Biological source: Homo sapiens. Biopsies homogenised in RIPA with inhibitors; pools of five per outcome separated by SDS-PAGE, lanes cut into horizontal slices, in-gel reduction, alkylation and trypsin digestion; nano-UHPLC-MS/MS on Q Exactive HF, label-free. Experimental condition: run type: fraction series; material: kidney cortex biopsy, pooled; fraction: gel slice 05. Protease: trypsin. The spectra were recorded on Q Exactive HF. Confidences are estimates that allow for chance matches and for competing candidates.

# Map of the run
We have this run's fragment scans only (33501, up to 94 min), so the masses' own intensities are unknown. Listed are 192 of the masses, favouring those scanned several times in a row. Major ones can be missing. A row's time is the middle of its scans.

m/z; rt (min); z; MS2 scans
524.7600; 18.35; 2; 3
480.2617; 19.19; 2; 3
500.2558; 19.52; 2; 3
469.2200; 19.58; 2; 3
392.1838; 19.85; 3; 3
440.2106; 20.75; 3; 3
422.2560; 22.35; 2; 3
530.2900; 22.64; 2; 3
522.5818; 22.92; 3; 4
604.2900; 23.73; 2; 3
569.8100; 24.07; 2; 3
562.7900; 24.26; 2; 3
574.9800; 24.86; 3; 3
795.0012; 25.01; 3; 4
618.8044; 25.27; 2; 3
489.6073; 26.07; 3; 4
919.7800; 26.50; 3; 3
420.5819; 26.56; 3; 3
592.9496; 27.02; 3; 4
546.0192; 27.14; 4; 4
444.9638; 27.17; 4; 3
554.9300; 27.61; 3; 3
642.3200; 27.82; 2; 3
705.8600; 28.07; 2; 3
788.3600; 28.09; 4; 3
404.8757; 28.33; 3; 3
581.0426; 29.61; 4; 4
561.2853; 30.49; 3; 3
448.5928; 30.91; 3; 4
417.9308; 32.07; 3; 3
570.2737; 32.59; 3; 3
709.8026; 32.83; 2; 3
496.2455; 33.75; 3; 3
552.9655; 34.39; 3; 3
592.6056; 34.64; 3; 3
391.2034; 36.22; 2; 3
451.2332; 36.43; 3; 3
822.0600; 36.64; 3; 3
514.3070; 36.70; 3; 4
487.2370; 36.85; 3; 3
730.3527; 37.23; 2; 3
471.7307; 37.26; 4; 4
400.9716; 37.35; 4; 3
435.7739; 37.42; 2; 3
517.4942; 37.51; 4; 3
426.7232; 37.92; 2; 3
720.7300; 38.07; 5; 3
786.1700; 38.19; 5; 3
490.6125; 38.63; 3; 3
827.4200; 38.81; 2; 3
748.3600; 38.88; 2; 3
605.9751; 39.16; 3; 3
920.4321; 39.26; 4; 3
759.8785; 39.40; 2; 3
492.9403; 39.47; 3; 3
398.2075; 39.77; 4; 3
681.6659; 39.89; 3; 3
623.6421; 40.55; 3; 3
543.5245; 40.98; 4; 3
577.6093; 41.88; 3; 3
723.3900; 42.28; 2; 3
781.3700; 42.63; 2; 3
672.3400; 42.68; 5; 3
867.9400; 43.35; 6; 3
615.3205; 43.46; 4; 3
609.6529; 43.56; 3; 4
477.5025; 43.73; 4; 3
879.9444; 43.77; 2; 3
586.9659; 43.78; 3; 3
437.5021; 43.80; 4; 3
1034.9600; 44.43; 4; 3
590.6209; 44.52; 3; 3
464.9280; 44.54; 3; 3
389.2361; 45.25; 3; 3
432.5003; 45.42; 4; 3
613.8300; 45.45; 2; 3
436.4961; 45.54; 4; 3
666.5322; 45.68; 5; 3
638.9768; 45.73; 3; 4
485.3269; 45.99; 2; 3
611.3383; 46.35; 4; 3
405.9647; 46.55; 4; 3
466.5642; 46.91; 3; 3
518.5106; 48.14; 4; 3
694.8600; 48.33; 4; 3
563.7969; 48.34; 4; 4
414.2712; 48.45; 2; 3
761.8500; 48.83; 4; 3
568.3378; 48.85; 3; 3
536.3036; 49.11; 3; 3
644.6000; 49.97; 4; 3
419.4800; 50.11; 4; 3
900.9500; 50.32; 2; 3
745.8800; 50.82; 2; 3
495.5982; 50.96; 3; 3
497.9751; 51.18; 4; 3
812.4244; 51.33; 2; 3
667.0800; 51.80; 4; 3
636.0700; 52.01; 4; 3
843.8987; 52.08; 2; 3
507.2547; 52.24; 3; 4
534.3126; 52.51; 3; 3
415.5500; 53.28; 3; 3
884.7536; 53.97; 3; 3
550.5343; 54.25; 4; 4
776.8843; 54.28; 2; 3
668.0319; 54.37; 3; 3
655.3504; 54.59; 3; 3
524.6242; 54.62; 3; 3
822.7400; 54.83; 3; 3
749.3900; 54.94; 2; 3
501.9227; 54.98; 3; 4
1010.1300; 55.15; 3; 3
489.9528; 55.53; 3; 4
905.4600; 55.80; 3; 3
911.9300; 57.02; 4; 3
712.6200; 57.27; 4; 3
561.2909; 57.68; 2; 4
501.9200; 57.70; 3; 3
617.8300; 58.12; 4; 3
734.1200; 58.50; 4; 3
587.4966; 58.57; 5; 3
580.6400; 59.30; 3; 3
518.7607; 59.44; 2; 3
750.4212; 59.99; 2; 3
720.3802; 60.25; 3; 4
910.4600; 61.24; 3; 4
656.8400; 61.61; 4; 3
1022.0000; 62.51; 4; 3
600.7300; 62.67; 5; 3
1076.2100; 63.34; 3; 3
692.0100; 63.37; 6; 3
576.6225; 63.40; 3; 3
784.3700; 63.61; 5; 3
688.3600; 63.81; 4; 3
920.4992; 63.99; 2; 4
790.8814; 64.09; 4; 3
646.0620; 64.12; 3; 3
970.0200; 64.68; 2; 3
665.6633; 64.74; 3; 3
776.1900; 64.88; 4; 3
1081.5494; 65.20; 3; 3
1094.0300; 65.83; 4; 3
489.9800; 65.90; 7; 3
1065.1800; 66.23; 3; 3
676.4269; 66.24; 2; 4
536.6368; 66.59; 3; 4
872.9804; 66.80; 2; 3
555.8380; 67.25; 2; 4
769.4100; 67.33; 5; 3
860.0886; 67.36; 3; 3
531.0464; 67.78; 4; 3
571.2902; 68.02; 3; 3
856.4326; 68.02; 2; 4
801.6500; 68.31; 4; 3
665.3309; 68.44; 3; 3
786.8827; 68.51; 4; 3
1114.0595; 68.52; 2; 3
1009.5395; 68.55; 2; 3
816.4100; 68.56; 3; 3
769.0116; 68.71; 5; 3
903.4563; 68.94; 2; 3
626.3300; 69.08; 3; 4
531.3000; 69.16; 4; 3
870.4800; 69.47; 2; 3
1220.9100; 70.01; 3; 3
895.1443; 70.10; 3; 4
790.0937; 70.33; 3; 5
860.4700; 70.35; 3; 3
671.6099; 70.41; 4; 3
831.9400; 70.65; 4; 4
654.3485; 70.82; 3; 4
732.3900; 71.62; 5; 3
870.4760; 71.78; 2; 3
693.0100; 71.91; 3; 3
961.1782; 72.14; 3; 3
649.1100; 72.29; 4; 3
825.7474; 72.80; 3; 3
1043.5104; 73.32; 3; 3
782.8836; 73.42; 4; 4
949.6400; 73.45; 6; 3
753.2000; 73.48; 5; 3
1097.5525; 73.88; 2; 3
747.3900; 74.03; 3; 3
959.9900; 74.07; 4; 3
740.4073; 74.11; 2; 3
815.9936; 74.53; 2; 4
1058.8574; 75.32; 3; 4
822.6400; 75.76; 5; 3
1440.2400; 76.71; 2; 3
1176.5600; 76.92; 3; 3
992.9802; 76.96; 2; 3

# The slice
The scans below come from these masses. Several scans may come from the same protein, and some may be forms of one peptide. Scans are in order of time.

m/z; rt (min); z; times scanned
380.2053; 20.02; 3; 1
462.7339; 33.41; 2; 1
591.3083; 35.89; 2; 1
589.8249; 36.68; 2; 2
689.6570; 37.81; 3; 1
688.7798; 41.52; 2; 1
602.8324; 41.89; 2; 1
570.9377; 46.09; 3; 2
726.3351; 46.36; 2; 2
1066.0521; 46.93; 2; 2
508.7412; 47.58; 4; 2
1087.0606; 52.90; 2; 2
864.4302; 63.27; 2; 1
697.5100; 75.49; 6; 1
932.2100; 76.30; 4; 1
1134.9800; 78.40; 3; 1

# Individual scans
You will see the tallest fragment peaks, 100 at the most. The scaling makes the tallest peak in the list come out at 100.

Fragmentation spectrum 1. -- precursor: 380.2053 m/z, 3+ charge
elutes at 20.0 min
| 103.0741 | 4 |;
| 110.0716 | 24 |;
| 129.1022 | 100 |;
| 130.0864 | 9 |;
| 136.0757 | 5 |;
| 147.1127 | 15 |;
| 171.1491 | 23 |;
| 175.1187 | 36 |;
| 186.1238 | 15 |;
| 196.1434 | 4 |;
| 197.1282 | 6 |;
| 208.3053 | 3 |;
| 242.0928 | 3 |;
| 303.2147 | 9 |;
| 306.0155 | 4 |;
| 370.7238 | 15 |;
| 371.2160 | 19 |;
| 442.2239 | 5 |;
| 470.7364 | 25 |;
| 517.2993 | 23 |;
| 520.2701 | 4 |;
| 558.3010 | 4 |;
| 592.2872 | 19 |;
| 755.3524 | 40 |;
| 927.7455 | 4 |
Matches:
- VVGKYC[+57.0215]EKR (confidence 99%)
Source protein: Clathrin heavy chain 1 (CLTC, Q00610)
Peak identities:
136.0757 Imm-Y
171.1491 a2
175.1187 y1
303.2147 y2
442.2239 y6^2+
470.7364 y7^2+
520.2701 y8^2+
592.2872 y4
755.3524 y5

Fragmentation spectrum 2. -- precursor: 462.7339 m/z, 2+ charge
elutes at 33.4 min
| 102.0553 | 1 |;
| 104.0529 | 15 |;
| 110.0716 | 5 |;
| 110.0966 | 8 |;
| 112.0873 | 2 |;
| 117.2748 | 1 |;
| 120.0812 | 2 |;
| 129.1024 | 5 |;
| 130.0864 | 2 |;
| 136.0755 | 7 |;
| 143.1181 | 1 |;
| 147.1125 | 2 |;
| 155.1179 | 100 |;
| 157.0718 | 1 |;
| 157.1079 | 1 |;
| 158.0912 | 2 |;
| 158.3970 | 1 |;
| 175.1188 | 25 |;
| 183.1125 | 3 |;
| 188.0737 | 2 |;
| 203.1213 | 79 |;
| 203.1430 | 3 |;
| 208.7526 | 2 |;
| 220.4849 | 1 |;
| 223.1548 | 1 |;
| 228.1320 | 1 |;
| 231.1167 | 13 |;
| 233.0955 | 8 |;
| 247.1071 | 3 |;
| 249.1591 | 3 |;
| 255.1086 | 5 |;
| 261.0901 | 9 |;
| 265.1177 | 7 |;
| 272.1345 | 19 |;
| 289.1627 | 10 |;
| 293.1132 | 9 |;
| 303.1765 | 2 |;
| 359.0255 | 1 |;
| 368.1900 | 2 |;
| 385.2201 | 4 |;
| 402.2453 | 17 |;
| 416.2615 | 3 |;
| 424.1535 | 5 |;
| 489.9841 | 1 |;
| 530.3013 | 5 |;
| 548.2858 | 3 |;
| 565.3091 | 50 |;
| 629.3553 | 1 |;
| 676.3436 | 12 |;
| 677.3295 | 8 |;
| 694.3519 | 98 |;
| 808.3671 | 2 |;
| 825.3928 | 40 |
Matches:
- VMEYINR (confidence 99%)
Source protein: Clathrin heavy chain 1 (CLTC, Q00610)
Peak identities:
102.0553 Imm-E
104.0529 Imm-M
112.0873 Imm-R-NH3
136.0755 Imm-Y
157.1079 y1-H2O
158.0912 y1-NH3
175.1188 y1
203.1213 a2
228.1320 internal-IN
231.1167 b2
233.0955 internal-ME-CO
261.0901 internal-ME
265.1177 internal-EY-CO
272.1345 y2-NH3
289.1627 y2
293.1132 internal-EY
385.2201 y3-NH3
402.2453 y3
424.1535 internal-MEY
548.2858 y4-NH3
565.3091 y4
676.3436 y5-H2O
677.3295 y5-NH3
694.3519 y5
808.3671 y6-NH3
825.3928 y6

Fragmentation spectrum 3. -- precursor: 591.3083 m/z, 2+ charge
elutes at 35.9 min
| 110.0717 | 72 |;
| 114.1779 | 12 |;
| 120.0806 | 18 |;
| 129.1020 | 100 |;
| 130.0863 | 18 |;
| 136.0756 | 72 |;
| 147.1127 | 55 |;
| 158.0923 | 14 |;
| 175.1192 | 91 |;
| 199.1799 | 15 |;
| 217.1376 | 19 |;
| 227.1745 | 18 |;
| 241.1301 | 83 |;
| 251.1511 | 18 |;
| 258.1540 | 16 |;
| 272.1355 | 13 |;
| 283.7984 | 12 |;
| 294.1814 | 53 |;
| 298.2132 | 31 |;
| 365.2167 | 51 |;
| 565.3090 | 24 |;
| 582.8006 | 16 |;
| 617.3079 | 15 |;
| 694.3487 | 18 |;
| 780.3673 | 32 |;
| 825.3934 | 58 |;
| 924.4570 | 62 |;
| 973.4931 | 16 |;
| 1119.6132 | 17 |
Against scan 2, this peptide measures about 257.15 Da heavier. Shared peaks include that scan's y1, y4, y5 and y6.
Matches:
- TRVMEYINR (confidence 99%)
Source protein: Clathrin heavy chain 1 (CLTC, Q00610)
Peak identities:
136.0756 Imm-Y
158.0923 y1-NH3
175.1192 y1
241.1301 b2-NH3
258.1540 b2
272.1355 y2-NH3
565.3090 y4
582.8006 precursor-NH3^2+
617.3079 b5
694.3487 y5
780.3673 b6
825.3934 y6
924.4570 y7

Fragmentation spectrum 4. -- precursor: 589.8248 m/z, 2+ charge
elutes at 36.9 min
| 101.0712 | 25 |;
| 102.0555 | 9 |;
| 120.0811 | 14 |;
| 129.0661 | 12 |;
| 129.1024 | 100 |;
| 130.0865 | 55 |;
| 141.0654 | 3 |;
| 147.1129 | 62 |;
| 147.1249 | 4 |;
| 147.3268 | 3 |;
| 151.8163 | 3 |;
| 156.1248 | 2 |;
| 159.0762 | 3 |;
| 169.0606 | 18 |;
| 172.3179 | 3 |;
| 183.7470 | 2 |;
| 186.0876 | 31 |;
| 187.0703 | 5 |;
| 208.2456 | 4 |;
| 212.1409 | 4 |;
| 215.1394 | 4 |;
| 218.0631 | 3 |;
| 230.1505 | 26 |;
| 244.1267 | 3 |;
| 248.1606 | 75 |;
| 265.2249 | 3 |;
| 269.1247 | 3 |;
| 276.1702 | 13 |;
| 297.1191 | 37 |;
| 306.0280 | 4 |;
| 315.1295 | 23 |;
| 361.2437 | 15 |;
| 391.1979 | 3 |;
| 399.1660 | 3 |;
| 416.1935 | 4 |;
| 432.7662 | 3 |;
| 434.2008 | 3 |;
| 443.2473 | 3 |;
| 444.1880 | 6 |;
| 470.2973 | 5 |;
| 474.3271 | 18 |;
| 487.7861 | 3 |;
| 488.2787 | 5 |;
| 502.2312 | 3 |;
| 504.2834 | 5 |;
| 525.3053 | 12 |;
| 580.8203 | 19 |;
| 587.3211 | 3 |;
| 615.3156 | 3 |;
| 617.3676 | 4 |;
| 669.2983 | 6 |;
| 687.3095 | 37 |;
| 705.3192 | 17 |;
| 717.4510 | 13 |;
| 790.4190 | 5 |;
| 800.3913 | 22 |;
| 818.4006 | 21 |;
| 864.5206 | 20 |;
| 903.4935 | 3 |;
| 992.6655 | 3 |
Matches:
- EGQFKDIITK (confidence 99%)
Source protein: Clathrin heavy chain 1 (CLTC, Q00610) (or a close relative)
Peak identities:
101.0712 Imm-Q
102.0555 a1
120.0811 Imm-F
129.1024 y1-H2O
130.0865 y1-NH3
147.1129 y1
159.0762 a2
169.0606 b2-H2O
186.0876 internal-GQ
187.0703 b2
215.1394 internal-IT
230.1505 y2-H2O
244.1267 internal-KD
248.1606 y2
276.1702 internal-FK
297.1191 b3-H2O
315.1295 b3
361.2437 y3
391.1979 internal-FKD
432.7662 y7^2+
443.2473 internal-DIIT
444.1880 b4-H2O
470.2973 internal-KDII
474.3271 y4
487.7861 y8-H2O^2+
488.2787 y8-NH3^2+
504.2834 internal-FKDI
525.3053 y9^2+
580.8203 precursor-H2O^2+
687.3095 b6-H2O
705.3192 b6
717.4510 y6
800.3913 b7-H2O
818.4006 b7
864.5206 y7

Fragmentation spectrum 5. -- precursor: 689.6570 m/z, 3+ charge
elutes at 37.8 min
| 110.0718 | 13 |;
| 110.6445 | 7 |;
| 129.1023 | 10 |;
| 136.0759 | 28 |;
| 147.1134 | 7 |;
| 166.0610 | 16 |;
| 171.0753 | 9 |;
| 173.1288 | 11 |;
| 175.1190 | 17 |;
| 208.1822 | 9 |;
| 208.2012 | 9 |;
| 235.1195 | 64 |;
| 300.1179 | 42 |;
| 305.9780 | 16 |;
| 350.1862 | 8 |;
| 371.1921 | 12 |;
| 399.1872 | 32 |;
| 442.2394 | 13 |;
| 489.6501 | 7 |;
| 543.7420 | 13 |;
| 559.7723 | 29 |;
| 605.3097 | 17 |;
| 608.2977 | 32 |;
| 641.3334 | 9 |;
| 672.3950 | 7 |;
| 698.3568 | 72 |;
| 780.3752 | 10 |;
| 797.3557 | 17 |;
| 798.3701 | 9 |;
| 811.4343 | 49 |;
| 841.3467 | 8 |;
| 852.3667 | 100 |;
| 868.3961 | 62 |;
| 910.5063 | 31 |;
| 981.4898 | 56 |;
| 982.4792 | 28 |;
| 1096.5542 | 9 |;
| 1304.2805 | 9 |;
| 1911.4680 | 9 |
Matches:
- YC[+57.0215]EKRDPHLAC[+57.0215]VAYER (confidence 90%)
Source protein: Clathrin heavy chain 1 (CLTC, Q00610) (or a close relative)
Peak identities:
110.0718 Imm-H
136.0759 Imm-Y
175.1190 y1
235.1195 internal-PH
399.1872 y6^2+
543.7420 b8^2+
559.7723 y9^2+
608.2977 y10^2+
797.3557 y6
852.3667 b6
868.3961 y7
981.4898 y8

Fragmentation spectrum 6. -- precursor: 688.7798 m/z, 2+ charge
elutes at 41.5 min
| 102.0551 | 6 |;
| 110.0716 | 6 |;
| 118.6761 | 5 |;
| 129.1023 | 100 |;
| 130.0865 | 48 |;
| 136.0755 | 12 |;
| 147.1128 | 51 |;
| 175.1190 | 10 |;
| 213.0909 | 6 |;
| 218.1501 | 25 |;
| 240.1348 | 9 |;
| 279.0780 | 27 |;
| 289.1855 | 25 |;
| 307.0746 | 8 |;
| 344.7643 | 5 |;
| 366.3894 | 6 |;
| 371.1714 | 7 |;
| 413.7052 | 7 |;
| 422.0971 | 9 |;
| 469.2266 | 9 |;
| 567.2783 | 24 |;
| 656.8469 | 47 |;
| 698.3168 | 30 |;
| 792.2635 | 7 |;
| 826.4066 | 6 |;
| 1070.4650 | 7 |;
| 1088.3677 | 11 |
Matches:
- C[+39.9949]YDEKMYDAAK (confidence 75%)
Source protein: Clathrin heavy chain 1 (CLTC, Q00610), if the peptide is right
Peak identities:
102.0551 Imm-E
129.1023 y1-H2O
130.0865 y1-NH3
136.0755 Imm-Y
147.1128 y1
218.1501 y2
279.0780 a2
289.1855 y3
307.0746 b2
413.7052 y7^2+
422.0971 b3
469.2266 y8-H2O^2+
567.2783 y5
698.3168 y6
792.2635 b6-H2O
826.4066 y7
1070.4650 y9
1088.3677 b8

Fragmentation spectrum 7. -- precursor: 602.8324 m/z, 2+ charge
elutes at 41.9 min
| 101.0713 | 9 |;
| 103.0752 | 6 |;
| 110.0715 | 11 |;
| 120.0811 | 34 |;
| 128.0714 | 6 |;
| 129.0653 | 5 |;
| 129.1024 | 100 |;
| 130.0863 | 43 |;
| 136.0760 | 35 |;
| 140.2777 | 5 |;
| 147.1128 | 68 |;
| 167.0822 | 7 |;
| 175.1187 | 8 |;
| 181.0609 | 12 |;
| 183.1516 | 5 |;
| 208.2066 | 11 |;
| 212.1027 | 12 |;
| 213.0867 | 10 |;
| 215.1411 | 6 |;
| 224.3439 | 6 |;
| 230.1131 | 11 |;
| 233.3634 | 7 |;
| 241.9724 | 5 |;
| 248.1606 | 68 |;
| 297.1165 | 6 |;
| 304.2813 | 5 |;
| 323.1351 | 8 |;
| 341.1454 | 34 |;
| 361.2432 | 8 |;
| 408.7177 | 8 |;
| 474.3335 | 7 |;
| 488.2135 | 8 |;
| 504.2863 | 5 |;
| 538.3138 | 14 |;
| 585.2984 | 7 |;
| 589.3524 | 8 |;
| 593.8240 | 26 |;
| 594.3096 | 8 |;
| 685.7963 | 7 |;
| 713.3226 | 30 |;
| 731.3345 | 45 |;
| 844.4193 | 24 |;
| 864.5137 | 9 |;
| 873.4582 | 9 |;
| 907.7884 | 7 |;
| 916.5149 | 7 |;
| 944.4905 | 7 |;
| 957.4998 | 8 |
Against scan 4, this peptide measures about 26.02 Da heavier. Recurring here: that scan's y1, y2, y3, y4 and y7. Shifted by that mass: scan 4's b2 to 213.0867, b3 to 341.1454, b6 to 731.3345, b7 to 844.4193.
Matches:
- [+26.0157]-EGQFKDIITK (confidence 65%)
Source protein: Clathrin heavy chain 1 (CLTC, Q00610) (or a close relative), if the peptide is right
Peak identities:
101.0713 Imm-Q
120.0811 Imm-F
128.0714 a1
129.1024 y1-H2O
130.0863 y1-NH3
147.1128 y1
213.0867 b2
248.1606 y2
323.1351 b3-H2O
341.1454 b3
361.2432 y3
474.3335 y4
488.2135 b4
589.3524 y5
593.8240 precursor-H2O^2+
713.3226 b6-H2O
731.3345 b6
844.4193 b7
864.5137 y7
957.4998 b8

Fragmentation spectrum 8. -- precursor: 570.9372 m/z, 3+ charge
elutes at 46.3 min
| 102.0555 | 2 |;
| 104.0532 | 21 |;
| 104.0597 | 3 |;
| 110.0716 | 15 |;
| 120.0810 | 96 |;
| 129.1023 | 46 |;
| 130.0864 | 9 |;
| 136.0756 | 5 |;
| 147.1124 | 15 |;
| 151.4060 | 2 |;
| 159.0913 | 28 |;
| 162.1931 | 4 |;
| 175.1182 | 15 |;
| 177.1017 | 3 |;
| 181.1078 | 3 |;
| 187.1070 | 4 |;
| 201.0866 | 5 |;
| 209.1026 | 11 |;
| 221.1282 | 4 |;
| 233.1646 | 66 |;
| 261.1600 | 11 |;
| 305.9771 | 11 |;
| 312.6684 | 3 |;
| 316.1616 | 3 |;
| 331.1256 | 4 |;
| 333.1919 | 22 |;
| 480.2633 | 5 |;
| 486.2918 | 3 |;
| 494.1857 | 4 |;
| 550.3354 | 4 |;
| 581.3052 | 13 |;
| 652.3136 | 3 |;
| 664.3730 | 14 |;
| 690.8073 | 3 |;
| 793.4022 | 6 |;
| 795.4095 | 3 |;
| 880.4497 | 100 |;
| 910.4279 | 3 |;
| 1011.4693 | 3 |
Matches:
- MKAHTMTDDVTFWK (confidence 99%)
Source protein: Clathrin heavy chain 1 (CLTC, Q00610)
Peak identities:
104.0532 Imm-M
110.0716 Imm-H
120.0810 Imm-F
129.1023 y1-H2O
130.0864 y1-NH3
147.1124 y1
159.0913 Imm-W
181.1078 internal-AH-CO
209.1026 internal-AH
316.1616 y2-NH3
333.1919 y2
480.2633 y3
581.3052 y4
690.8073 y11^2+
795.4095 y6
910.4279 y7
1011.4693 y8

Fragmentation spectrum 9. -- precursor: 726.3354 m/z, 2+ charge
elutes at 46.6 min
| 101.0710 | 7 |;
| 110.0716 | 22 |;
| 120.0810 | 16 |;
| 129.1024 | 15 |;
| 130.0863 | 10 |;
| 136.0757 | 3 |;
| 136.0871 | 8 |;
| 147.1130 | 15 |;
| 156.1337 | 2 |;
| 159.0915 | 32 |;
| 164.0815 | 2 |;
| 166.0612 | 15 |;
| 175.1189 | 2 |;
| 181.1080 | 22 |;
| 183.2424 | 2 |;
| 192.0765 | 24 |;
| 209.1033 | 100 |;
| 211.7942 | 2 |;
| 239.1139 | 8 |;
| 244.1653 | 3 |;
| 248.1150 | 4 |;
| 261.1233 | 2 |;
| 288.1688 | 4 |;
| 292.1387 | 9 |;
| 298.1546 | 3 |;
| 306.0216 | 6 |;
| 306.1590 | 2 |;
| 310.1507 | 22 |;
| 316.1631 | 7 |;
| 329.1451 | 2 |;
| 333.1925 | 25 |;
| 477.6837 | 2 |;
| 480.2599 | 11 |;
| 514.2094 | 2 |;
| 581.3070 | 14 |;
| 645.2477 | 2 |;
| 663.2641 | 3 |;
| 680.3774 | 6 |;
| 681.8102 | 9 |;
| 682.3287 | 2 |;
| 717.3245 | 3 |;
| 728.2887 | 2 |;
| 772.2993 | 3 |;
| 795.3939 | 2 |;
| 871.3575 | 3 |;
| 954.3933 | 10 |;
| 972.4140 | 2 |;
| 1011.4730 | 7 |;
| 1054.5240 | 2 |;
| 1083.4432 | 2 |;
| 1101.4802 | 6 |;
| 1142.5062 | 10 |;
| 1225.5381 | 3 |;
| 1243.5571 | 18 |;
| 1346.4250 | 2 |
Against scan 8, this peptide measures about 259.13 Da lighter. The peaks in common include that scan's y1, y2, y3, y4, y6 and y8.
Matches:
- AHTMTDDVTFWK (confidence 99%)
Source protein: Clathrin heavy chain 1 (CLTC, Q00610)
Peak identities:
110.0716 Imm-H
120.0810 Imm-F
129.1024 y1-H2O
130.0863 y1-NH3
147.1130 y1
159.0915 Imm-W
181.1080 a2
209.1033 b2
239.1139 internal-HT
292.1387 b3-H2O
310.1507 b3
316.1631 y2-NH3
333.1925 y2
480.2599 y3
581.3070 y4
680.3774 y5
681.8102 y11-H2O^2+
717.3245 precursor-H2O^2+
772.2993 b7
795.3939 y6
871.3575 b8
954.3933 b9-H2O
972.4140 b9
1011.4730 y8
1101.4802 b10-H2O
1142.5062 y9
1225.5381 y10-H2O
1243.5571 y10

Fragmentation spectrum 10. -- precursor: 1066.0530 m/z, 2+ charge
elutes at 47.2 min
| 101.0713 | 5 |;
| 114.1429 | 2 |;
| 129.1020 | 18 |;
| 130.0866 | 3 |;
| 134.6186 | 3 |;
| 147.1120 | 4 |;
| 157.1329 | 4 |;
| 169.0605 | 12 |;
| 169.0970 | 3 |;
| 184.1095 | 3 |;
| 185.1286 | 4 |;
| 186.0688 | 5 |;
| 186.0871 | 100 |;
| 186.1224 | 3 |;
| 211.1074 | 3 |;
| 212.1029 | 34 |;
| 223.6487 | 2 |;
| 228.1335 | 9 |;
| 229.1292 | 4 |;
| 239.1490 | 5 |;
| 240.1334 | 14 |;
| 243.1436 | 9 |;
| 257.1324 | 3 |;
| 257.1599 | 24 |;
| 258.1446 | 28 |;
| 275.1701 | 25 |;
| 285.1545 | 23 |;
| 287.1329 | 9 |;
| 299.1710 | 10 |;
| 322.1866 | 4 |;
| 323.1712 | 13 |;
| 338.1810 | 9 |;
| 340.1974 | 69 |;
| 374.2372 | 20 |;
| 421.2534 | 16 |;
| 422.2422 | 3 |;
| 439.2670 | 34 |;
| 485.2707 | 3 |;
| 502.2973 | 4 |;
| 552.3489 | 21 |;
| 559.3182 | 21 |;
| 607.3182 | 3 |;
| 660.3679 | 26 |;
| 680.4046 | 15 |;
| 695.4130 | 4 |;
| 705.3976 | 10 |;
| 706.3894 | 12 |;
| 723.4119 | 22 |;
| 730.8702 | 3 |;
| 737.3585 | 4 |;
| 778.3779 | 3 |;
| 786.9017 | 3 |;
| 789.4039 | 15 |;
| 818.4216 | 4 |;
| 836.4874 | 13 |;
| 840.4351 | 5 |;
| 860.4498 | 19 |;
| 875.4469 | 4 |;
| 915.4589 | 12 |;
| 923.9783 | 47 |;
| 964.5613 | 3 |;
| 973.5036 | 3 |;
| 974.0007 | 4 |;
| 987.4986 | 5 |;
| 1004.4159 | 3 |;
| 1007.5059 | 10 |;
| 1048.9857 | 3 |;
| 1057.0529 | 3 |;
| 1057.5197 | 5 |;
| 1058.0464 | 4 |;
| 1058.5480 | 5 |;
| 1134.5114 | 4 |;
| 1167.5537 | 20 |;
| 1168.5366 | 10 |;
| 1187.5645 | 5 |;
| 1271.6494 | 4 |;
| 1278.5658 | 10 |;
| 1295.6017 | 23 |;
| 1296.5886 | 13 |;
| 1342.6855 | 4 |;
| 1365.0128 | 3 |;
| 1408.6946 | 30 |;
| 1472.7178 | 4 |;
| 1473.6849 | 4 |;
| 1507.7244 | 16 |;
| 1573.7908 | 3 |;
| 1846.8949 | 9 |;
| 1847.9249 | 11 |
Matches:
- ANVPNKVIQC[+57.0215]FAETGQVQK (confidence 99%)
Source protein: Clathrin heavy chain 1 (CLTC, Q00610)
Peak identities:
101.0713 Imm-Q
129.1020 y1-H2O
130.0866 y1-NH3
147.1120 y1
169.0605 b2-NH3
186.0871 b2
212.1029 internal-PN
228.1335 internal-QV
243.1436 internal-NK
257.1599 a3
258.1446 y2-NH3
275.1701 y2
285.1545 b3
287.1329 internal-TGQ
340.1974 internal-PNK
374.2372 y3
439.2670 internal-VPNK
485.2707 y4-NH3
502.2973 y4
552.3489 internal-PNKVI
559.3182 y5
607.3182 b6-NH3
660.3679 y6
680.4046 internal-PNKVIQ
695.4130 a7
705.3976 b7-H2O
706.3894 b7-NH3
723.4119 b7
778.3779 b14-NH3^2+
786.9017 b14^2+
789.4039 y7
818.4216 y14^2+
836.4874 b8
860.4498 y8
875.4469 y15^2+
915.4589 y16-NH3^2+
923.9783 y16^2+
964.5613 b9
973.5036 y17^2+
974.0007 y17^2+ isotope
1007.5059 y9
1057.0529 precursor-H2O^2+
1057.5197 precursor-NH3^2+
1167.5537 y10
1271.6494 b11
1278.5658 y11-NH3
1295.6017 y11
1342.6855 b12
1408.6946 y12

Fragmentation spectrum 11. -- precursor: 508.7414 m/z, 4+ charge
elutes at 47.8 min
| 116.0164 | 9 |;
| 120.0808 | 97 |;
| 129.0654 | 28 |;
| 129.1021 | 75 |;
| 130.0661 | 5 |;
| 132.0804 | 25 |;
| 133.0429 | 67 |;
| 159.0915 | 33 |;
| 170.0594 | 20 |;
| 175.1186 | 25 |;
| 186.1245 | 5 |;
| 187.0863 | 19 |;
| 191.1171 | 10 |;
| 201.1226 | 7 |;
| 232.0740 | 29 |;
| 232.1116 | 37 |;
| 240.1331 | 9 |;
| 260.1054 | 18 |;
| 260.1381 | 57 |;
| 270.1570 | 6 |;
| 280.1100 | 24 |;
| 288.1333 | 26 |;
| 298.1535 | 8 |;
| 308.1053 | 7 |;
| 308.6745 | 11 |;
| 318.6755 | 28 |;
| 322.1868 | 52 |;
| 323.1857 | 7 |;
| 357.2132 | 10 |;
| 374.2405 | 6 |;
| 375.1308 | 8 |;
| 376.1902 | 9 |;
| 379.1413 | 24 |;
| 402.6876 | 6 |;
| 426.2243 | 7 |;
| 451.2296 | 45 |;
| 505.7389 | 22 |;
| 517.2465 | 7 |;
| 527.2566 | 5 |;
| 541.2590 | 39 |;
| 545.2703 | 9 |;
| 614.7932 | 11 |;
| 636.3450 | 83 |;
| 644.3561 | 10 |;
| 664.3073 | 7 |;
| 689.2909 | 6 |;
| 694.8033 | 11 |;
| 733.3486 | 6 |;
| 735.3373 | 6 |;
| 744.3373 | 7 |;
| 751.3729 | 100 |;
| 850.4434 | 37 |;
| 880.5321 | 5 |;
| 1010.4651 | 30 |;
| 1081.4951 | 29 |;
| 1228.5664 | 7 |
Matches:
- TWKEVC[+57.0215]FAC[+57.0215]VDGKEFR (confidence 99%)
Source protein: Clathrin heavy chain 1 (CLTC, Q00610)
Peak identities:
120.0808 Imm-F
133.0429 Imm-C(cam)
159.0915 Imm-W
175.1186 y1
186.1245 internal-GK
232.0740 internal-AC[+57.0215]
232.1116 internal-VC[+57.0215]-CO
260.1054 internal-VC[+57.0215]
260.1381 a2
280.1100 internal-C[+57.0215]F-CO
288.1333 b2
308.1053 internal-C[+57.0215]F
318.6755 y5^2+
322.1868 y2
357.2132 internal-KEV
375.1308 internal-C[+57.0215]VD
376.1902 y6^2+
379.1413 internal-C[+57.0215]FA
402.6876 b6^2+
451.2296 y3
505.7389 y8^2+
517.2465 internal-KEVC[+57.0215]
527.2566 b4-H2O
541.2590 y9^2+
545.2703 b4
614.7932 y10^2+
636.3450 y5
694.8033 y11^2+
735.3373 y12-H2O^2+
744.3373 y12^2+
751.3729 y6
850.4434 y7
1010.4651 y8
1081.4951 y9
1228.5664 y10

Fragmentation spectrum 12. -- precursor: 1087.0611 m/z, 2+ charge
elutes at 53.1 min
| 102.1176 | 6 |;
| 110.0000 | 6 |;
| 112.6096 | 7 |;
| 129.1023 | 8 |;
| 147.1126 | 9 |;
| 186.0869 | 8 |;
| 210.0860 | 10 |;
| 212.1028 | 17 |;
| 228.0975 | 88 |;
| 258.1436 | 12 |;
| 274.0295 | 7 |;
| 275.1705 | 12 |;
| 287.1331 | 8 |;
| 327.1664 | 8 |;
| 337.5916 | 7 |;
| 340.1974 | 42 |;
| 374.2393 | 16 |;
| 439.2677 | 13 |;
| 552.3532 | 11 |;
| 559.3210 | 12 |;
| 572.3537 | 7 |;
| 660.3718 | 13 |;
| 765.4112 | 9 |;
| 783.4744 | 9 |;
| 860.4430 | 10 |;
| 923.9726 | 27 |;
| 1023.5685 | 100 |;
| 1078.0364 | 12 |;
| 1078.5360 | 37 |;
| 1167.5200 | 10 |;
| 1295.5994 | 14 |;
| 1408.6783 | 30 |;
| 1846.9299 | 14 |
Against scan 10, this peptide measures about 42.02 Da heavier. Shared peaks include that scan's y2, y3, y5, y6, y8, y11, y12 and y16^2+. Shifted by that mass: that scan's b2 to 228.0975, b3 to 327.1664, b7 to 765.4112.
Matches:
- [+42.0106]-ANVPNKVIQC[+57.0215]FAETGQVQK (confidence 60%)
Source protein: Clathrin heavy chain 1 (CLTC, Q00610), if the peptide is right
Peak identities:
129.1023 y1-H2O
147.1126 y1
186.0869 internal-GQ
210.0860 b2-H2O
212.1028 internal-PN
228.0975 b2
258.1436 y2-NH3
275.1705 y2
287.1331 internal-TGQ
327.1664 b3
340.1974 internal-PNK
374.2393 y3
439.2677 internal-VPNK
559.3210 y5
660.3718 y6
765.4112 b7
860.4430 y8
923.9726 y16^2+
1078.0364 precursor-H2O^2+
1078.5360 precursor-NH3^2+
1295.5994 y11
1408.6783 y12
1846.9299 y16

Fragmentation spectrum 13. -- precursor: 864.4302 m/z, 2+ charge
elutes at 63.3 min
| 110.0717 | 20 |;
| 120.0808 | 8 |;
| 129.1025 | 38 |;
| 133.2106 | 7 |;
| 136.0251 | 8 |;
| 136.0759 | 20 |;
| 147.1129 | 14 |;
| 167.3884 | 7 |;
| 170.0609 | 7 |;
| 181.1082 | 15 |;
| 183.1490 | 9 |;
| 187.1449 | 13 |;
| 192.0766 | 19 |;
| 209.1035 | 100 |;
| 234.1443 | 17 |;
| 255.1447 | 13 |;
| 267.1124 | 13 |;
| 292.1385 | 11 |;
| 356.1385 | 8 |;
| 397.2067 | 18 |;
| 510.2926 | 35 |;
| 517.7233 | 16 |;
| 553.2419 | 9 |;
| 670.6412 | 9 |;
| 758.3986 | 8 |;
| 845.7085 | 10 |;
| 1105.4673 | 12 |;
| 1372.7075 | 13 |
Matches:
- AHM[+15.9949]GMFTELAILYSK (confidence 98%)
Source protein: Clathrin heavy chain 1 (CLTC, Q00610) (or a close relative)
Peak identities:
110.0717 Imm-H
120.0808 Imm-F
129.1025 y1-H2O
136.0759 Imm-Y
147.1129 y1
181.1082 a2
209.1035 b2
234.1443 y2
292.1385 b3-CH4SO
356.1385 b3
397.2067 y3
510.2926 y4
517.7233 b9^2+
553.2419 b10^2+
1105.4673 b10
1372.7075 y12

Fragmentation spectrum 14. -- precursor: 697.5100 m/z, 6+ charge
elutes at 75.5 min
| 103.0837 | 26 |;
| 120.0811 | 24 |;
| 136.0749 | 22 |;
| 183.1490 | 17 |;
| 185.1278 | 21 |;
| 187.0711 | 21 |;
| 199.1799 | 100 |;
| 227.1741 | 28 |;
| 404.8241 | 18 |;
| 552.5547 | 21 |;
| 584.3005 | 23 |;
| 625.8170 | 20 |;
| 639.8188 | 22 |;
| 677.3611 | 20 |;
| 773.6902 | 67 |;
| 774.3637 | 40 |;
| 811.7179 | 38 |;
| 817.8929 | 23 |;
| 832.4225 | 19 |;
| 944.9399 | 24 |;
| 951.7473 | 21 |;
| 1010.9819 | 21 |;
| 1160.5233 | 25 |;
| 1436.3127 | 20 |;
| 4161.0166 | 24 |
Matches:
- LLEMNLMHAPQVADAILGN[+0.9840]QMFTHYDRAHIAQLC[+57.0215]EK (confidence 35%)
- LLEMNLMHAPQVADAILGNQMFTHYDRAHIAQ[+0.9840]LC[+57.0215]EK (confidence 10%)
- LLEMNLMHAPQVADAILGNQ[+0.9840]MFTHYDRAHIAQLC[+57.0215]EK (confidence 10%)
Source protein: Clathrin heavy chain 1 (CLTC, Q00610), if the peptide is right
Peak identities (best match):
120.0811 Imm-F
136.0749 Imm-Y
199.1799 a2
227.1741 b2
639.8188 b11^2+
811.7179 y20^3+
817.8929 b15^2+
944.9399 y15^2+
1160.5233 y19^2+

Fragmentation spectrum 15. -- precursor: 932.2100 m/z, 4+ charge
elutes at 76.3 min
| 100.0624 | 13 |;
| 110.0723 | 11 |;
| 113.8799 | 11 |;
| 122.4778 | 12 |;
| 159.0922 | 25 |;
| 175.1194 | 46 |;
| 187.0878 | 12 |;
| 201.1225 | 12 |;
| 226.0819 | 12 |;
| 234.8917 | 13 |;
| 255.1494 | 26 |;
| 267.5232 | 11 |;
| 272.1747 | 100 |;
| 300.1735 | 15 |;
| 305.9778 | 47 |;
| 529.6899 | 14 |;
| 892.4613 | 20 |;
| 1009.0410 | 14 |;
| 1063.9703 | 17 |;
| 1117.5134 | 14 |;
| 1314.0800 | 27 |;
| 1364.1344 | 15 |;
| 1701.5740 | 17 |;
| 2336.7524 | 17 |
Matches:
- WISLNTVALVTDNAVYHWSMEGESQPVKMFDR selected as M+2 (confidence 55%)
- WISLN[+0.9840]TVALVTDNAVYHWSMEGESQPVKMFDR selected as M+1 (confidence 5%)
Source protein: Clathrin heavy chain 1 (CLTC, Q00610), if the peptide is right
Peak identities (best match):
110.0723 Imm-H
159.0922 Imm-W
175.1194 y1
201.1225 internal-IS
272.1747 a2
300.1735 b2
892.4613 y7
1063.9703 y17^2+
1314.0800 y22^2+

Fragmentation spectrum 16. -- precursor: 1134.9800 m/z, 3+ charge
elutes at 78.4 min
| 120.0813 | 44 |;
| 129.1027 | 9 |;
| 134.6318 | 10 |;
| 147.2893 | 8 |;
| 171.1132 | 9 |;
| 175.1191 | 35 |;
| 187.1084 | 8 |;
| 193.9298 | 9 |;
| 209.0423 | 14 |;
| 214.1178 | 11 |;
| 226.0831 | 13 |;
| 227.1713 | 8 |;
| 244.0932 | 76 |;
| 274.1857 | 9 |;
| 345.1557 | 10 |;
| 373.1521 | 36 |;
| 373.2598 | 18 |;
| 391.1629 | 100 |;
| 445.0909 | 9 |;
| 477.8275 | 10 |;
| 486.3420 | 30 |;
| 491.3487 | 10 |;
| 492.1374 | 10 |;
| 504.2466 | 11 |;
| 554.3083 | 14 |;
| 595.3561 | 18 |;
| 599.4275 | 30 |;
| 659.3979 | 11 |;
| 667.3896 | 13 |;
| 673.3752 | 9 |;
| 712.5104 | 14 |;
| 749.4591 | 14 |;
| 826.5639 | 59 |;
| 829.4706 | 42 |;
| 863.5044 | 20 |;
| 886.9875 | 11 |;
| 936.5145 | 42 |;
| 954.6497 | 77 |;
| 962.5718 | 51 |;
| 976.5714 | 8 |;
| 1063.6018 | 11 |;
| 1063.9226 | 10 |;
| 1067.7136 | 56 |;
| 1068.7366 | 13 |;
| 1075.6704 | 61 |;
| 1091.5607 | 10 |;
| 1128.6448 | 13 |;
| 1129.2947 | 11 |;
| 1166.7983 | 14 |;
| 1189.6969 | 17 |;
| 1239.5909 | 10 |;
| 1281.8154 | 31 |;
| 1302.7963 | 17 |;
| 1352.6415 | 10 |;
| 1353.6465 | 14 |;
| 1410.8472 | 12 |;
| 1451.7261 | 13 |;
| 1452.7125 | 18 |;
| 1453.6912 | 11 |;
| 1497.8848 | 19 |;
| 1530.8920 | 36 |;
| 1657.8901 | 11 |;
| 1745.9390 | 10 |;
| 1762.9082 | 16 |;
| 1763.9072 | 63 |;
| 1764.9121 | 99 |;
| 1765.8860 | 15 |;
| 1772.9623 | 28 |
Matches:
- VNPSRLPVVIGGLLDVDC[+57.0215]SEDVIKNLILVVR selected as M+1 (confidence 99%)
Source protein: Clathrin heavy chain 1 (CLTC, Q00610)
Peak identities:
171.1132 internal-IG
175.1191 y1
214.1178 b2
274.1857 y2
373.2598 y3
477.8275 y8^2+
486.3420 y4
492.1374 internal-DC[+57.0215]SE
554.3083 b5
595.3561 b12^2+
599.4275 y5
667.3896 b6
712.5104 y6
749.4591 y13^2+
826.5639 y7
829.4706 y14^2+
863.5044 b8
886.9875 y15^2+
936.5145 y16^2+
954.6497 y8
962.5718 b9
1063.6018 y29^3+
1067.7136 y9
1075.6704 b10
1128.6448 precursor-H2O^3+
1166.7983 y10
1189.6969 b12
1281.8154 y11
1302.7963 b13
1410.8472 y12
1497.8848 y13
1530.8920 b15
1772.9623 y15

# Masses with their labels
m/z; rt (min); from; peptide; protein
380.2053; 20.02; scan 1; VVGKYC[+57.0215]EKR; CLTC
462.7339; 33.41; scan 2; VMEYINR; CLTC
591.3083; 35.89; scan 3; TRVMEYINR; CLTC
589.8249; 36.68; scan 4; EGQFKDIITK; CLTC (or a close relative)
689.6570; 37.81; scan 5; YC[+57.0215]EKRDPHLAC[+57.0215]VAYER; CLTC (or a close relative)
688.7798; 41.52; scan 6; C[+39.9949]YDEKMYDAAK (uncertain); CLTC, if the peptide is right
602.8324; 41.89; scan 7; [+26.0157]-EGQFKDIITK (uncertain); CLTC (or a close relative), if the peptide is right
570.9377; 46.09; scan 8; MKAHTMTDDVTFWK; CLTC
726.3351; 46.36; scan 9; AHTMTDDVTFWK; CLTC
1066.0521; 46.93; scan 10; ANVPNKVIQC[+57.0215]FAETGQVQK; CLTC
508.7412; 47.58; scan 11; TWKEVC[+57.0215]FAC[+57.0215]VDGKEFR; CLTC
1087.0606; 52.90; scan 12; [+42.0106]-ANVPNKVIQC[+57.0215]FAETGQVQK (uncertain); CLTC, if the peptide is right
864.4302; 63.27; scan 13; AHM[+15.9949]GMFTELAILYSK; CLTC (or a close relative)
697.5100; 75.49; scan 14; LLEMNLMHAPQVADAILGN[+0.9840]QMFTHYDRAHIAQLC[+57.0215]EK (only a guess); CLTC, if the peptide is right
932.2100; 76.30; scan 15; WISLNTVALVTDNAVYHWSMEGESQPVKMFDR selected as M+2 (uncertain); CLTC, if the peptide is right
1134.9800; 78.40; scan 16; VNPSRLPVVIGGLLDVDC[+57.0215]SEDVIKNLILVVR selected as M+1; CLTC

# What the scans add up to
- Scans 1, 2, 3, 4, 5, 8, 9, 10, 11, 13 and 16: 11 peptides of Clathrin heavy chain 1 (CLTC, Q00610). These scans cover residues 99-112, 482-500, 807-837, 904-923, 1038-1046, 1252-1267, 1312-1326 and 1388-1397 of its 1675 residues. 3 of the peptides could also come from a close relative. Scans 6, 7, 12, 14 and 15 may belong here too.